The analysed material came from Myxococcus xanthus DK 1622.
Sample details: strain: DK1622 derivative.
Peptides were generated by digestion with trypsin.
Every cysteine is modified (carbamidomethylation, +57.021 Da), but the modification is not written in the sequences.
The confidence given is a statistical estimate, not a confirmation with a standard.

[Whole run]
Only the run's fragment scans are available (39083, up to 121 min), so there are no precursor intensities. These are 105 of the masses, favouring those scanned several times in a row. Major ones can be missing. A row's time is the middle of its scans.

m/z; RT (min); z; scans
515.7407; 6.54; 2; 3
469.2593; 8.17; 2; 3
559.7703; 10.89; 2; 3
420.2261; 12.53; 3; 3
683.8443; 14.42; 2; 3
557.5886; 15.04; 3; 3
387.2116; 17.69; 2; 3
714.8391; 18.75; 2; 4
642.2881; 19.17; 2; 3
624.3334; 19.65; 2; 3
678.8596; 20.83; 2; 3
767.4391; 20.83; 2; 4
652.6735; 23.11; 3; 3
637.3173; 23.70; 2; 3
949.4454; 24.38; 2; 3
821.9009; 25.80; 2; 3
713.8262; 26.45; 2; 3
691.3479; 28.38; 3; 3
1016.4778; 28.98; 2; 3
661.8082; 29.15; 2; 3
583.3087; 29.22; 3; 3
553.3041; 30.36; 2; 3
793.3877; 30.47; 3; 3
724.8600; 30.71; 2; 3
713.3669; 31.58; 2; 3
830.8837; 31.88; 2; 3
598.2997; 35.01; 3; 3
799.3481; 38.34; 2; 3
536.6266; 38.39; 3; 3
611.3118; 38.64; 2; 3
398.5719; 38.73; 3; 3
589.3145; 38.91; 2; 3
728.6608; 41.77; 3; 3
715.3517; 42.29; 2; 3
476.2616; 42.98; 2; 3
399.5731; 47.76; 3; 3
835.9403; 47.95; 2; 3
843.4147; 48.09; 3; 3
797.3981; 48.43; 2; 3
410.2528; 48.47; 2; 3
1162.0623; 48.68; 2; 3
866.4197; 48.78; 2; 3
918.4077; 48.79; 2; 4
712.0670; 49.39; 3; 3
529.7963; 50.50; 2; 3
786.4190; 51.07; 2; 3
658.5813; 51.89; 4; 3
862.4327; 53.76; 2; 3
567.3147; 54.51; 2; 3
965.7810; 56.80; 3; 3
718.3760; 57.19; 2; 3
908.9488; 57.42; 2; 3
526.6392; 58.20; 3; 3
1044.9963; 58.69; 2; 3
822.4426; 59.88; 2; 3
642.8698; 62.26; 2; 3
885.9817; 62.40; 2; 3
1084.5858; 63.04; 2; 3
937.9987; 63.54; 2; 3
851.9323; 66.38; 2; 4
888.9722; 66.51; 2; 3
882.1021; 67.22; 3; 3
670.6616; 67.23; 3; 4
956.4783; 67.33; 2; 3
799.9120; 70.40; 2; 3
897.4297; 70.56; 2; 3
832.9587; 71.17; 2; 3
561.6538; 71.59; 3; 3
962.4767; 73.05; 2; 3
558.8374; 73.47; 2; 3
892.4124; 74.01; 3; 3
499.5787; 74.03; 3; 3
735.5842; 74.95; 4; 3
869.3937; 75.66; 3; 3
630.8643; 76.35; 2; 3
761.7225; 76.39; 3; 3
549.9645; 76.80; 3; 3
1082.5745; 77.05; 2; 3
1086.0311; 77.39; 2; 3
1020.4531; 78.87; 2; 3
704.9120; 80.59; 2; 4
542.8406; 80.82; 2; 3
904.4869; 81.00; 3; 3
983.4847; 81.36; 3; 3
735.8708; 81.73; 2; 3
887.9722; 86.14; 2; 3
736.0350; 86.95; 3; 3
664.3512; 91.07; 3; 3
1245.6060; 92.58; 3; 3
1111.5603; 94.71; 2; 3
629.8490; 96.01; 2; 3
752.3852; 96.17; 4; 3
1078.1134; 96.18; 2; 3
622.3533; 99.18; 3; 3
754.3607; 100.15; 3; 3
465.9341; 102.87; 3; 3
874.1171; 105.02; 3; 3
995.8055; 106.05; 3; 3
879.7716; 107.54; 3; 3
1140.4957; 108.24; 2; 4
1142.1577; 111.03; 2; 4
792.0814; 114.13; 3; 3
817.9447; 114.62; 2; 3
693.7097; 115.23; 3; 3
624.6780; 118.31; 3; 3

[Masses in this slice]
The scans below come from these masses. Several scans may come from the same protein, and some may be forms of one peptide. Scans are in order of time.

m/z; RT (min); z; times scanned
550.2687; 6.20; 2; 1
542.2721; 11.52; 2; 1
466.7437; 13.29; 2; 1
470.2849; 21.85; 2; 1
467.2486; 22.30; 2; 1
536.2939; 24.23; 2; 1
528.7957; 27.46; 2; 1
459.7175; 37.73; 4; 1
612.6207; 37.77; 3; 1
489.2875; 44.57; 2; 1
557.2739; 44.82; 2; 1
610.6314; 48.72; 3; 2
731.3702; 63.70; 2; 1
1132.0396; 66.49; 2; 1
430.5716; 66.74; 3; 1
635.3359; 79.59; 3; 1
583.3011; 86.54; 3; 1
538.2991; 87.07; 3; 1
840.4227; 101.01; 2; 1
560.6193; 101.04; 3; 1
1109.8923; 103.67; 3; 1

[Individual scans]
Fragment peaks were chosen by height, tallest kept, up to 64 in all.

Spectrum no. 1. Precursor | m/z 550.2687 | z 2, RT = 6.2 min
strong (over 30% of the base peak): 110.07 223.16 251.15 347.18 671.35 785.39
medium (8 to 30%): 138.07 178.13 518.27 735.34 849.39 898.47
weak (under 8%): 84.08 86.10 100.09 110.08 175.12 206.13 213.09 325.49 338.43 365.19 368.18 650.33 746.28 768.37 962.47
Potential peptides:
* HINPQTSM[Oxidation]R: 0.99
From: adenosine deaminase (add, Q1DC52)
Peaks accounted for:
ion	m/z
imm L/I	86.10
imm H	110.07
y1	175.12
a2	223.16
b2	251.15
b3-H2O	347.18
b3	365.19
y6++	368.18
prec-CH4SO++	518.27
y6-CH4SO	671.35
y6	735.34
y7-CH4SO	785.39
y7	849.39
y8-CH4SO	898.47
y8	962.47

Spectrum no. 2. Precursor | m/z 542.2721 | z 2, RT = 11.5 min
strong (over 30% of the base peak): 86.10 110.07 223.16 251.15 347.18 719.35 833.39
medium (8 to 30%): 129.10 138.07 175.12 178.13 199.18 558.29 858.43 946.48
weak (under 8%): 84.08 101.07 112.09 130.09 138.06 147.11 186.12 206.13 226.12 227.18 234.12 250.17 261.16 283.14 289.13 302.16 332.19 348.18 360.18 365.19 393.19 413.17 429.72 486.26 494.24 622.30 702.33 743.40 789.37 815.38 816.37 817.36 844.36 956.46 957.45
Against scan 1, this peptide measures about 15.99 Da lighter. Recurring here: that scan's b2, b3 and y1. Moved by the same mass, divided by the ion's charge: that scan's y6 to 719.35, y6++ to 360.18, y7 to 833.39, y8 to 946.48.
Potential peptides:
* HINPQTSMR: 0.99
From: adenosine deaminase (add, Q1DC52)
Peaks accounted for:
ion	m/z
imm L/I	86.10
imm Q	101.07
imm H	110.07
imm R-NH3	112.09
y1	175.12
a2	223.16
PQ internal	226.12
b2	251.15
y2-NH3	289.13
b3-H2O	347.18
y6++	360.18
b3	365.19
y3	393.19
y4	494.24
y5	622.30
y6-NH3	702.33
y6	719.35
y7-H2O	815.38
y7-NH3	816.37
y7	833.39
y8	946.48

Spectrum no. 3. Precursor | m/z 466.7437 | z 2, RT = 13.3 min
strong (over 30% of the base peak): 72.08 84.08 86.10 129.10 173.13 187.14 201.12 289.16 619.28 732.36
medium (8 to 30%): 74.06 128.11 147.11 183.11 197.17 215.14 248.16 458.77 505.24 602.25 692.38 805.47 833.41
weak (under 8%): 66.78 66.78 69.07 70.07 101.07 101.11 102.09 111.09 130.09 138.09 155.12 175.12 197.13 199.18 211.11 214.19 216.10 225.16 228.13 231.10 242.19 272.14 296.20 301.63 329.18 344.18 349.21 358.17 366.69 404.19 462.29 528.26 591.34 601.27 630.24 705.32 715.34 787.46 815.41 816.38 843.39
Potential peptides:
* VTINTDNR: 0.99
From: adenosine deaminase (add, Q1DC52)
Peaks accounted for:
ion	m/z
imm V	72.08
imm T	74.06
imm L/I	86.10
a2	173.13
y1	175.12
b2-H2O	183.11
TI-CO internal	187.14
TI-H2O internal	197.13
b2	201.12
TI internal	215.14
NT internal	216.10
IN internal	228.13
y2-NH3	272.14
y2	289.16
b3-H2O	296.20
y5-NH3++	301.63
TIN internal	329.18
y6-NH3++	358.17
y6++	366.69
y3	404.19
y4	505.24
y5-H2O	601.27
y5-NH3	602.25
y5	619.28
y6-NH3	715.34
y6	732.36
y7-NH3	816.38
y7	833.41
Probably co-isolated: KITELTTK (2+, m/z 467.28): y1 147.11, b2 242.19, y2 248.16, y3 349.21, y4 462.29, y6 692.38, b7 787.46, y7 805.47

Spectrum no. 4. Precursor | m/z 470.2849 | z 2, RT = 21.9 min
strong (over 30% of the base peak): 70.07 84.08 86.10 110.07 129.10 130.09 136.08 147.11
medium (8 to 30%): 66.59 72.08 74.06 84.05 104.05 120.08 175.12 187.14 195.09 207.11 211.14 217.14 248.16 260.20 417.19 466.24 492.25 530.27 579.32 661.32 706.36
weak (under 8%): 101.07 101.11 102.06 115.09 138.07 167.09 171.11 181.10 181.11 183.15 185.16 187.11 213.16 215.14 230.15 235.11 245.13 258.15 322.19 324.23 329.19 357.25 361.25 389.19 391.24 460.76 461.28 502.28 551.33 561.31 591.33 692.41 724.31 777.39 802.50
Potential peptides:
* HGTVAILTK: 0.99
From: L-aspartate oxidase (nadB, Q1D3H8)
Peaks accounted for:
ion	m/z
imm V	72.08
imm T	74.06
imm K-NH3	84.08
imm L/I	86.10
imm K	101.11
imm H	110.07
y1-H2O	129.10
y1-NH3	130.09
y1	147.11
a2	167.09
VA internal	171.11
LT-CO internal	187.14
b2	195.09
LT internal	215.14
y2-H2O	230.15
y2	248.16
GTV internal	258.15
y3	361.25
prec-H2O++	461.28
b5	466.24
a6	551.33
b6-H2O	561.31
b6	579.32
b7	692.41
y8	802.50

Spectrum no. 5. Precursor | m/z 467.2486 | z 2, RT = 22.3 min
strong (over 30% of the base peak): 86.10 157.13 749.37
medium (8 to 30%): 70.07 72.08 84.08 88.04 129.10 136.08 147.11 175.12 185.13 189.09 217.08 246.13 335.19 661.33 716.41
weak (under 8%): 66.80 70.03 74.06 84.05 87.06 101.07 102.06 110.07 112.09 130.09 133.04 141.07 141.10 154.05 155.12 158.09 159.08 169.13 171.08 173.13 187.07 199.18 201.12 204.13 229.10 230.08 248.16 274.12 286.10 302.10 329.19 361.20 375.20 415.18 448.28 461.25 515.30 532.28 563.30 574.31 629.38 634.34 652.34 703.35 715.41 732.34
Potential peptides:
* AIDAEMKR: 0.90
From: L-aspartate oxidase (nadB, Q1D3H8)
Peaks accounted for:
ion	m/z
imm E-H2O	84.05
imm K-NH3	84.08
imm L/I	86.10
imm D	88.04
imm E	102.06
imm R-NH3	112.09
a2	157.13
y1-NH3	158.09
DA-CO internal	159.08
y1	175.12
b2	185.13
DA internal	187.07
y4	563.30
y5	634.34
y6-NH3	732.34
y6	749.37

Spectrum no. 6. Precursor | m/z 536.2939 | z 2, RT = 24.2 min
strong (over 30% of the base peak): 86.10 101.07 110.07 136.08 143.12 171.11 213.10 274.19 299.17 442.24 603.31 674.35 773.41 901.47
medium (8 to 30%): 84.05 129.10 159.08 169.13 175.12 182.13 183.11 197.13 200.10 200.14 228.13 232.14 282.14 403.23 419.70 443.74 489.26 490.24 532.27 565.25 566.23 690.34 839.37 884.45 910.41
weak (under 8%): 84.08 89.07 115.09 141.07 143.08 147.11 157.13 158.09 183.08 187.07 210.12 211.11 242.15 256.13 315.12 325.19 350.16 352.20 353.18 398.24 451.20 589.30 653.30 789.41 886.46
Potential peptides:
* AVQVAAEEVR: 0.99
From: L-aspartate oxidase (nadB, Q1D3H8)
Peaks accounted for:
ion	m/z
imm E-H2O	84.05
imm Q	101.07
AA-CO internal	115.09
AA internal	143.08
a2	143.12
y1-NH3	158.09
b2	171.11
y1	175.12
VQ-CO internal	200.14
VQ internal	228.13
VAA internal	242.15
y2	274.19
b3-NH3	282.14
b3	299.17
b4	398.24
y3	403.23
y8-H2O++	442.24
y4	532.27
y5	603.31
y6	674.35
y7	773.41
y8-NH3	884.45
y8	901.47

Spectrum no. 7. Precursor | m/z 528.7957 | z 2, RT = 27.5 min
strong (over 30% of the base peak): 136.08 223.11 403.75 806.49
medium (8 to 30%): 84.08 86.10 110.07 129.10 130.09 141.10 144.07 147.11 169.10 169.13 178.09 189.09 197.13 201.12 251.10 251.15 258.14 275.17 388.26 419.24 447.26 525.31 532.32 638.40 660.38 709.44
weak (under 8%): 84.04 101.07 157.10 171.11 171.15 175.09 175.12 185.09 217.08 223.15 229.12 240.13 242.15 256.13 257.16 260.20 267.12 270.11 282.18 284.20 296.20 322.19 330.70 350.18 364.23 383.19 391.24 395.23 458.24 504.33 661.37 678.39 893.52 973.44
Potential peptides:
* YSPALHLQK: 0.99
From: adenosine deaminase (add, Q1DC52)
Peaks accounted for:
ion	m/z
imm Q-NH3	84.04
imm K-NH3	84.08
imm L/I	86.10
imm Q	101.07
imm H	110.07
y1-H2O	129.10
y1-NH3	130.09
imm Y	136.08
PA-CO internal	141.10
y1	147.11
SP-CO internal	157.10
PA internal	169.10
SP internal	185.09
a2	223.11
LH-CO internal	223.15
LQ internal	242.15
b2	251.10
LH internal	251.15
SPA internal	256.13
y2-H2O	257.16
y2-NH3	258.14
y2	275.17
PAL internal	282.18
ALH internal	322.19
LHL internal	364.23
y3	388.26
y7-NH3++	395.23
y7++	403.75
PALH internal	419.24
y8++	447.26
y4	525.31
PALHL internal	532.32
y5	638.40
PALHLQ internal	660.38
y6	709.44
y7	806.49
y8	893.52

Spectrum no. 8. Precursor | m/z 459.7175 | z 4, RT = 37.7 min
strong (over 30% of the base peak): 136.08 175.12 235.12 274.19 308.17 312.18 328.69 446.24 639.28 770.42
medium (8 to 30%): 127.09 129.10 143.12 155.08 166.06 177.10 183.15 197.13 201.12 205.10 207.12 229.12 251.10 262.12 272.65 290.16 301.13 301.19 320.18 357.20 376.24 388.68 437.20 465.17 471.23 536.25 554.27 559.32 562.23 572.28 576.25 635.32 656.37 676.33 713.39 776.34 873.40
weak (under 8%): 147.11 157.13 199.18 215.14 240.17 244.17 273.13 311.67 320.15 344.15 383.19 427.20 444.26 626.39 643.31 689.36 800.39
Potential peptides:
* GLHYTLDYPHPDDHR: 0.99
From: L-aspartate oxidase (nadB, Q1D3H8)
Peaks accounted for:
ion	m/z
imm Y	136.08
a2	143.12
y1	175.12
TL-H2O internal	197.13
LD-CO internal	201.12
PH-CO internal	207.12
TL internal	215.14
LD internal	229.12
PH internal	235.12
HY-CO internal	273.13
b3-H2O	290.16
HY internal	301.13
b3	308.17
y2	312.18
y5++	320.15
y6++	388.68
y3	427.20
y7++	437.20
HPDD internal	465.17
b4	471.23
b5-H2O	554.27
PHPDD internal	562.23
b5	572.28
y9++	576.25
y5	639.28
y6	776.34
b7	800.39
y7	873.40

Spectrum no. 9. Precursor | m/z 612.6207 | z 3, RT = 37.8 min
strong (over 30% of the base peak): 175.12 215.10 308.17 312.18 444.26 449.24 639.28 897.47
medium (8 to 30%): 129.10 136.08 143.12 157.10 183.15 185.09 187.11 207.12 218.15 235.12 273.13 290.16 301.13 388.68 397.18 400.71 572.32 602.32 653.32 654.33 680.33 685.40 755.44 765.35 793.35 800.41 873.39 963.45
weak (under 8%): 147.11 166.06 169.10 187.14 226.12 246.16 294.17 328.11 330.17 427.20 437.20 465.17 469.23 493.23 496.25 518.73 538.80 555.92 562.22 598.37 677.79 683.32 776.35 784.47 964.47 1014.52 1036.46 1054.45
The same neutral mass as scan 8, in a different charge state and at about the same time. Recurring here: that scan's y1, y2, y3, y5, y6, y6++, y7 and y7++.
Potential peptides:
* GLHYTLDYPHPDDHR: 0.99
From: L-aspartate oxidase (nadB, Q1D3H8)
Peaks accounted for:
ion	m/z
imm Y	136.08
a2	143.12
y1	175.12
b3-H2O	290.16
y2-H2O	294.17
b3	308.17
y2	312.18
PDD internal	328.11
TLD internal	330.17
y6++	388.68
y3	427.20
y7++	437.20
HPDD internal	465.17
YTLD internal	493.23
y8++	518.73
y13+++	555.92
PHPDD internal	562.22
y5	639.28
y11++	683.32
y6	776.35
y7	873.39
b8	963.45
y8	1036.46

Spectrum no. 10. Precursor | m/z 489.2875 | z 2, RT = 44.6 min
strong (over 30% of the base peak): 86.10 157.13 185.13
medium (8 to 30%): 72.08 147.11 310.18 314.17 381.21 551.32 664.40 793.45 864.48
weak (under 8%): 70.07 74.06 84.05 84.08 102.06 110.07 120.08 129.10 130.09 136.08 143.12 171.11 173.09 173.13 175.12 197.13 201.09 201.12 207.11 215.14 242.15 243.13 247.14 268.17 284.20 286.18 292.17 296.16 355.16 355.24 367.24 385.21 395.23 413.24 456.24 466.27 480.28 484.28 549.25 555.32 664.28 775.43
Potential peptides:
* LAELAVAYK: 0.99
From: adenosine deaminase (add, Q1DC52)
Peaks accounted for:
ion	m/z
imm V	72.08
imm E-H2O	84.05
imm K-NH3	84.08
imm L/I	86.10
imm E	102.06
y1-H2O	129.10
y1-NH3	130.09
imm Y	136.08
AV-CO internal	143.12
y1	147.11
a2	157.13
AV internal	171.11
AE-CO internal	173.09
b2	185.13
AE internal	201.09
EL-CO internal	215.14
AVA internal	242.15
EL internal	243.13
LAV internal	284.20
a3	286.18
y2-H2O	292.17
b3-H2O	296.16
y2	310.18
b3	314.17
LAVA internal	355.24
y3	381.21
AELA internal	385.21
ELAV internal	413.24
y4	480.28
y5	551.32
y6	664.40
y7-H2O	775.43
y7	793.45
y8	864.48

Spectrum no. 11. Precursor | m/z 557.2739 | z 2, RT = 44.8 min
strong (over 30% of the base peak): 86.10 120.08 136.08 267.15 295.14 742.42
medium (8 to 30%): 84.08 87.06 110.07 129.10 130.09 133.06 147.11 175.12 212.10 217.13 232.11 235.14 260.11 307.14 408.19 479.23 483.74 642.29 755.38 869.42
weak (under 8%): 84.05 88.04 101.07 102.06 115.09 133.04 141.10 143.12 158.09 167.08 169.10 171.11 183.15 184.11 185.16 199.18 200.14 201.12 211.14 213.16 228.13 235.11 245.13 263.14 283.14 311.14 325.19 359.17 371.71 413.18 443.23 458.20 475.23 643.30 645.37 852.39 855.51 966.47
Potential peptides:
* FPNIYATCK: 0.99
From: L-aspartate oxidase (nadB, Q1D3H8)
Peaks accounted for:
ion	m/z
imm K-NH3	84.08
imm L/I	86.10
imm N	87.06
imm F	120.08
y1-H2O	129.10
y1-NH3	130.09
imm C(cam)	133.04
imm Y	136.08
y1	147.11
PN-CO internal	184.11
NI-CO internal	200.14
PN internal	212.10
a2	217.13
NI internal	228.13
YA internal	235.11
b2	245.13
y2	307.14
PNI internal	325.19
b3	359.17
y3	408.19
y8-NH3++	475.23
y4	479.23
y8++	483.74
y5	642.29
y6	755.38
y7-NH3	852.39
y7	869.42
y8	966.47

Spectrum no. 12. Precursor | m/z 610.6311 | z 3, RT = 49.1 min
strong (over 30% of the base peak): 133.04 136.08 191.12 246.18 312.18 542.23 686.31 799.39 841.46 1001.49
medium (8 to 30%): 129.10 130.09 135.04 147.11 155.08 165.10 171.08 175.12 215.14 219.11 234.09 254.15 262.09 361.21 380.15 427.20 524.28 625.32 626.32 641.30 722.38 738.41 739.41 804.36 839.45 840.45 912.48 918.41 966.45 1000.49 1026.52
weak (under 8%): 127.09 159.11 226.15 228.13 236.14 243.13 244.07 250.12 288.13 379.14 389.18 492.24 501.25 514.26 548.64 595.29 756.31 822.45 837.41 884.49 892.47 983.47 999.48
Potential peptides:
* LREDGDLLNYVN[Deamidated]DHR: 0.99
From: adenosine deaminase (add, Q1DC52)
Peaks accounted for:
ion	m/z
b2-NH3++	127.09
imm Y	136.08
y1	175.12
b3-H2O++	191.12
LN internal	228.13
y2	312.18
y3	427.20
b4	514.26
y4	542.23
y5	641.30
b6	686.31
b7	799.39
y6	804.36
b8	912.48
y7	918.41
b9	1026.52

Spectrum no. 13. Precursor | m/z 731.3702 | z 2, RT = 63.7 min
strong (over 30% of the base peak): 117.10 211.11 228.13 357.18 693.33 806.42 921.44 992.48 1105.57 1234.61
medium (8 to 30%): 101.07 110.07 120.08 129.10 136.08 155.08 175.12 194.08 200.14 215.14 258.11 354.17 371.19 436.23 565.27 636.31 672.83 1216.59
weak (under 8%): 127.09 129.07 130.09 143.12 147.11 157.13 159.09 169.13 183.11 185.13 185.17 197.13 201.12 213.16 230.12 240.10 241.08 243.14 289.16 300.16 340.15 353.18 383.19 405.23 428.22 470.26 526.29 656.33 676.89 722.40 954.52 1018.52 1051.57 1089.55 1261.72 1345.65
Potential peptides:
* VQELADLGAEFNR: 0.99
From: L-aspartate oxidase (nadB, Q1D3H8)
Peaks accounted for:
ion	m/z
imm Q	101.07
imm F	120.08
GA internal	129.07
LA-CO internal	157.13
y1	175.12
LA internal	185.13
a2	200.14
b2-NH3	211.11
EL-CO internal	215.14
b2	228.13
QE-CO internal	230.12
QE-H2O internal	240.10
EL internal	243.14
QE internal	258.11
y2	289.16
LAD internal	300.16
b3-NH3	340.15
QEL-H2O internal	353.18
b3	357.18
QEL internal	371.19
y3	436.23
b4	470.26
y4	565.27
y5	636.31
y12-H2O++	672.83
y6	693.33
y7	806.42
y8	921.44
y9	992.48
y10	1105.57
y11-H2O	1216.59
y11	1234.61
y12-NH3	1345.65

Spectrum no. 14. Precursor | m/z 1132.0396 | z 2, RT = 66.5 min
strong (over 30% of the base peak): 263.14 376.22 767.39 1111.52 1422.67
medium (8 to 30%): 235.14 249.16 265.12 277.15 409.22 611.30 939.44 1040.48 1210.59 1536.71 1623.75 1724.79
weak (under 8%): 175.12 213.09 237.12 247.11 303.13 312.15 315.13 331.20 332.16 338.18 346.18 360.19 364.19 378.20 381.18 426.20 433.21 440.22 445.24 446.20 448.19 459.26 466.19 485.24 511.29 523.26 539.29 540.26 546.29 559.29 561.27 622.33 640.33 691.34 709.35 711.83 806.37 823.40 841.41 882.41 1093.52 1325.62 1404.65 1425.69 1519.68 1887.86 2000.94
Potential peptides:
* VYLYTSNPDVATGDGVAMAYR: 0.99
From: L-aspartate oxidase (nadB, Q1D3H8)
Peaks accounted for:
ion	m/z
y1	175.12
PD internal	213.09
a2	235.14
YT-CO internal	237.12
YT-H2O internal	247.11
YL-CO internal	249.16
b2	263.14
YT internal	265.12
YL internal	277.15
TSN internal	303.13
PDV internal	312.15
y2	338.18
LYT-H2O internal	360.19
b3	376.22
LYT internal	378.20
y3	409.22
NPDV internal	426.20
YLY internal	440.22
YTSN internal	466.19
a4	511.29
b4	539.29
y4	540.26
y5	611.30
b5-H2O	622.33
b5	640.33
b6-H2O	709.35
y14++	711.83
y7	767.39
b7-H2O	823.40
b7	841.41
y8	882.41
y9	939.44
y10	1040.48
y11-H2O	1093.52
y11	1111.52
y12	1210.59
y13	1325.62
y14-H2O	1404.65
y14	1422.67
y15-NH3	1519.68
y15	1536.71
y16	1623.75
y17	1724.79
y18	1887.86
y19	2000.94

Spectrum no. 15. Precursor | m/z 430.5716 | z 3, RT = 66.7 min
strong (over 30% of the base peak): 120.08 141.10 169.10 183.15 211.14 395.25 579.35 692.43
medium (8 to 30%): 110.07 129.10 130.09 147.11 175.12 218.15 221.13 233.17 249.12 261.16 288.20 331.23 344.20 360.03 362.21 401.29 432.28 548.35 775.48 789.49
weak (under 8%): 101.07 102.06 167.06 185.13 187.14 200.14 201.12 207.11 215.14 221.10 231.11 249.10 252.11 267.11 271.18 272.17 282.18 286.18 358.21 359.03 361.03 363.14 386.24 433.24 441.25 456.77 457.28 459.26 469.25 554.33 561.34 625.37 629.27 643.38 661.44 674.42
Potential peptides:
* TFEHNLFLLR: 0.99
From: Dihydropteroate synthase (folP, Q1D497)
Peaks accounted for:
ion	m/z
imm E	102.06
imm H	110.07
imm F	120.08
y1	175.12
a2	221.13
b2-H2O	231.11
b2	249.12
y2-NH3	271.18
y2	288.20
y3	401.29
y7++	456.77
y4	548.35
b5	629.27
y5	661.44
y6	775.48

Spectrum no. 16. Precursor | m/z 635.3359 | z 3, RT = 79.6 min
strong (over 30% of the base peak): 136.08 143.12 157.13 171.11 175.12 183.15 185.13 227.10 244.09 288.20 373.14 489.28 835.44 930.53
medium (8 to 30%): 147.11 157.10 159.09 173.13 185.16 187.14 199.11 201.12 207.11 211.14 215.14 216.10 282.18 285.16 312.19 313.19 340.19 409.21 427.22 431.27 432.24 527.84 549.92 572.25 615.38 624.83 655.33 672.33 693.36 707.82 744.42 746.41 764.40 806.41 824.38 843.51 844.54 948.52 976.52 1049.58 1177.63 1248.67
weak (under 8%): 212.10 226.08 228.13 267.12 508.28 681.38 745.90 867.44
Potential peptides:
* AVNEEIAQTLAAFDQKR: 0.99
From: adenosine deaminase (add, Q1DC52)
Peaks accounted for:
ion	m/z
a2	143.12
b2	171.11
y1	175.12
b3	285.16
IAQ internal	313.19
NEE internal	373.14
y3	431.27
y11++	624.83
y12++	681.38
y5	693.36
y13++	745.90
y6	764.40
y7	835.44
y15++	867.44
y8	948.52
y9	1049.58
y10	1177.63
y11	1248.67

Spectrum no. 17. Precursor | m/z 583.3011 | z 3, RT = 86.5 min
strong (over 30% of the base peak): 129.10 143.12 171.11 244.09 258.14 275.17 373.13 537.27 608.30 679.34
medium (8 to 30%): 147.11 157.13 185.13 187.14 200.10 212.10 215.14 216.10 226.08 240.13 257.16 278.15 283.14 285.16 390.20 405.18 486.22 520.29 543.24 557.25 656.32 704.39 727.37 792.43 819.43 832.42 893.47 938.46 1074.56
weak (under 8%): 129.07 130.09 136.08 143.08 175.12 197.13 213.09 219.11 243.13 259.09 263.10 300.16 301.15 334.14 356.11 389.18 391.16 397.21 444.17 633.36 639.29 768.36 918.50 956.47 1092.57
Relative to scan 16, the neutral mass is about 156.10 Da lighter. Shared peaks include that scan's b2 and b3. Moved by the same mass: that scan's y3 to 275.17 (y2 here), y5 to 537.27 (y4 here), y6 to 608.30 (y5 here), y7 to 679.34 (y6 here), y8 to 792.43 (y7 here).
Potential peptides:
* AVNEEIAQTLAAFDQK: 0.99
From: adenosine deaminase (add, Q1DC52)
Peaks accounted for:
ion	m/z
y1-H2O	129.10
y1-NH3	130.09
AA internal	143.08
a2	143.12
y1	147.11
IA-CO internal	157.13
b2	171.11
IA internal	185.13
TL-CO internal	187.14
TL-H2O internal	197.13
AQ internal	200.10
TL internal	215.14
NE-CO internal	216.10
AF internal	219.11
NE-H2O internal	226.08
EI internal	243.13
NE internal	244.09
a3	257.16
y2-NH3	258.14
EE internal	259.09
FD internal	263.10
y2	275.17
AQT-H2O internal	283.14
b3	285.16
AQT internal	301.15
AFD internal	334.14
NEE internal	373.13
y3	390.20
FDQ internal	391.16
AAFD internal	405.18
NEEI internal	486.22
y4	537.27
b5	543.24
y5	608.30
b6-NH3	639.29
b6	656.32
y6	679.34
b7	727.37
y7	792.43
y8	893.47
b9-H2O	938.46
b9	956.47
y10-H2O	1074.56
y10	1092.57
Probably co-isolated: FKLDEAQVDAILEMK (3+, m/z 583.98): y2 278.15, y5 633.36, y7 819.43, b7 832.42, y8 918.50

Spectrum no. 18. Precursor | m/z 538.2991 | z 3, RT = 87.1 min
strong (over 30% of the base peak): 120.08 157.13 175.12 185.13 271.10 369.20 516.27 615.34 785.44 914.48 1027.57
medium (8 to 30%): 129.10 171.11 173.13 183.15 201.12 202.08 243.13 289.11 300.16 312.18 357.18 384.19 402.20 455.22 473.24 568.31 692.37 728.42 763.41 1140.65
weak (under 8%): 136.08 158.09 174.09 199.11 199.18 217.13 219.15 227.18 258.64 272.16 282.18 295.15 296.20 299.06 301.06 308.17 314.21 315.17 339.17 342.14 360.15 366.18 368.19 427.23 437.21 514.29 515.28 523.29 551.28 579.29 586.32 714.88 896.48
Potential peptides:
* LASNSLLEGLVFGHR: 0.99
From: L-aspartate oxidase (nadB, Q1D3H8)
Peaks accounted for:
ion	m/z
imm F	120.08
a2	157.13
y1-NH3	158.09
GL internal	171.11
SL-CO internal	173.13
SN-CO internal	174.09
y1	175.12
b2	185.13
LL-CO internal	199.18
SL internal	201.12
SN internal	202.08
LL internal	227.18
LE internal	243.13
y4++	258.64
SNS-H2O internal	271.10
b3	272.16
SNS internal	289.11
y2-NH3	295.15
SLL-H2O internal	296.20
LEG internal	300.16
y5++	308.17
y2	312.18
SLL internal	314.21
NSL internal	315.17
ASNS internal	360.15
b4-H2O	368.19
y3	369.20
SNSL internal	402.20
b5-H2O	455.22
b5	473.24
y9++	514.29
y4	516.27
b6-H2O	568.31
b6	586.32
y5	615.34
y13++	714.88
y6	728.42
y7	785.44
y8-H2O	896.48
y8	914.48
y9	1027.57
y10	1140.65

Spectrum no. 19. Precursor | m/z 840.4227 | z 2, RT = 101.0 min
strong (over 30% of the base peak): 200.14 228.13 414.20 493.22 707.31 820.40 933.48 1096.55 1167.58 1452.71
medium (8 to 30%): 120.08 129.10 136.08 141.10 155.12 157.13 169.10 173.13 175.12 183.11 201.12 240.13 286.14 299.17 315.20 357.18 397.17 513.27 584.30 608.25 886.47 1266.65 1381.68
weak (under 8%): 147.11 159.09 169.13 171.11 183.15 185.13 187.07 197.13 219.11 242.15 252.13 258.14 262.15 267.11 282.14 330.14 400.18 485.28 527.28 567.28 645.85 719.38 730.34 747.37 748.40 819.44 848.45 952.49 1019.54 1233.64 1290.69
Potential peptides:
* NIADVAYLIVDCASR: 0.99
From: L-aspartate oxidase (nadB, Q1D3H8)
Peaks accounted for:
ion	m/z
imm Y	136.08
IA-CO internal	157.13
VA internal	171.11
y1	175.12
IA internal	185.13
AD internal	187.07
a2	200.14
b2	228.13
y2	262.15
b3-NH3	282.14
ADV internal	286.14
b3	299.17
ADVA internal	357.18
b4-NH3	397.17
b4	414.20
a5	485.28
y4	493.22
b5	513.27
b6-NH3	567.28
b6	584.30
y5	608.25
y6	707.31
b7-NH3	730.34
b7	747.37
y7	820.40
y8	933.48
y9	1096.55
y10	1167.58
y11	1266.65
y12	1381.68
y13	1452.71

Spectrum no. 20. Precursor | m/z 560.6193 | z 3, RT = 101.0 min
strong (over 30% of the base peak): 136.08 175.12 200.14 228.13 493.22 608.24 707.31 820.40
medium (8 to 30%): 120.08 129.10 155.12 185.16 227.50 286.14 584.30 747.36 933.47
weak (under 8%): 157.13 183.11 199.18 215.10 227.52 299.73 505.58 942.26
The same neutral mass as scan 19, at another charge and at about the same time. The peaks in common include that scan's b2, b6, b7, y1, y4, y5, y6 and y7.
Potential peptides:
* NIADVAYLIVDCASR: 0.99
From: L-aspartate oxidase (nadB, Q1D3H8)
Peaks accounted for:
ion	m/z
imm Y	136.08
y1	175.12
a2	200.14
DV internal	215.10
b2	228.13
ADV internal	286.14
y4	493.22
b6	584.30
y5	608.24
y6	707.31
b7	747.36
y7	820.40

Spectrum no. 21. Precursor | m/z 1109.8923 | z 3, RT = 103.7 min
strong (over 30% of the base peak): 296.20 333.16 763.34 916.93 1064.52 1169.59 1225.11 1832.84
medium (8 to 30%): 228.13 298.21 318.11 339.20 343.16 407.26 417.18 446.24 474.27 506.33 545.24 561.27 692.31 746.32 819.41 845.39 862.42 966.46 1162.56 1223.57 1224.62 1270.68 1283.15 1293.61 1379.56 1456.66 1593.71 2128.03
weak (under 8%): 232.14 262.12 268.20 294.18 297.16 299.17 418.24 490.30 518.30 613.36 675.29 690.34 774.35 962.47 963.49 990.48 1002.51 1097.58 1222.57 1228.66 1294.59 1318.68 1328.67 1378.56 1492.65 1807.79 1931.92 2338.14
Potential peptides:
* AFNIDMAVQPIPVVPAAHYMCGGVVTDLEGR: 0.90
From: L-aspartate oxidase (nadB, Q1D3H8)
Peaks accounted for:
ion	m/z
NI internal	228.13
y2	232.14
FN internal	262.12
PVV internal	296.20
AVQ internal	299.17
DMA internal	318.11
b3	333.16
QPI internal	339.20
NID internal	343.16
PIPV internal	407.26
DMAV internal	417.18
a4	418.24
b4	446.24
y4	474.27
b5	561.27
b6-NH3	675.29
y6	690.34
b6	692.31
b7-NH3	746.32
b7	763.34
b8-NH3	845.39
b8	862.42
y17++	916.93
y18++	966.46
b9	990.48
y10	1002.51
y20++	1064.52
y11	1162.56
y22++	1169.59
y23-H2O++	1224.62
y23-NH3++	1225.11
y24++	1283.15
y12	1293.61
y25++	1318.68
y13	1456.66
y14	1593.71
y17	1832.84
y18	1931.92
y20	2128.03
y22	2338.14

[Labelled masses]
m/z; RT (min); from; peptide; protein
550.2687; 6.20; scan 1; HINPQTSM[Oxidation]R; add
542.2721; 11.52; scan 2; HINPQTSMR; add
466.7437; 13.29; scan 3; VTINTDNR; add
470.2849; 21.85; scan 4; HGTVAILTK; nadB
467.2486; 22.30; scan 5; AIDAEMKR; nadB
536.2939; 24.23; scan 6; AVQVAAEEVR; nadB
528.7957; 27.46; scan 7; YSPALHLQK; add
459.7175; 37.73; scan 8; GLHYTLDYPHPDDHR; nadB
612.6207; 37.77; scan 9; GLHYTLDYPHPDDHR; nadB
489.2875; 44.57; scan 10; LAELAVAYK; add
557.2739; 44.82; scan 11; FPNIYATCK; nadB
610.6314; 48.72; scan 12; LREDGDLLNYVN[Deamidated]DHR; add
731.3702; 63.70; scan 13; VQELADLGAEFNR; nadB
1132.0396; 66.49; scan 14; VYLYTSNPDVATGDGVAMAYR; nadB
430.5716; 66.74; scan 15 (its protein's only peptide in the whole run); TFEHNLFLLR; folP (rests on one peptide)
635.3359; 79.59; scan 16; AVNEEIAQTLAAFDQKR; add
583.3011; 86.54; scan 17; AVNEEIAQTLAAFDQK; add
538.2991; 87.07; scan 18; LASNSLLEGLVFGHR; nadB
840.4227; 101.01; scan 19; NIADVAYLIVDCASR; nadB
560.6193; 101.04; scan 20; NIADVAYLIVDCASR; nadB
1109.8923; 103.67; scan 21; AFNIDMAVQPIPVVPAAHYMCGGVVTDLEGR; nadB

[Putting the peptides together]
- Scans 1, 2, 3, 7, 10, 12, 16 and 17: 7 peptides of adenosine deaminase (add, Q1DC52). These scans cover residues 102-110, 145-162, 228-242, 276-283 and 332-348 of its 355 residues.
- Scans 4, 5, 6, 8, 9, 11, 13, 14, 18, 19, 20 and 21: 10 peptides of L-aspartate oxidase (nadB, Q1D3H8). These scans cover residues 26-34, 90-102, 201-221, 287-294, 316-355, 378-402, 484-498 and 504-518 of its 529 residues.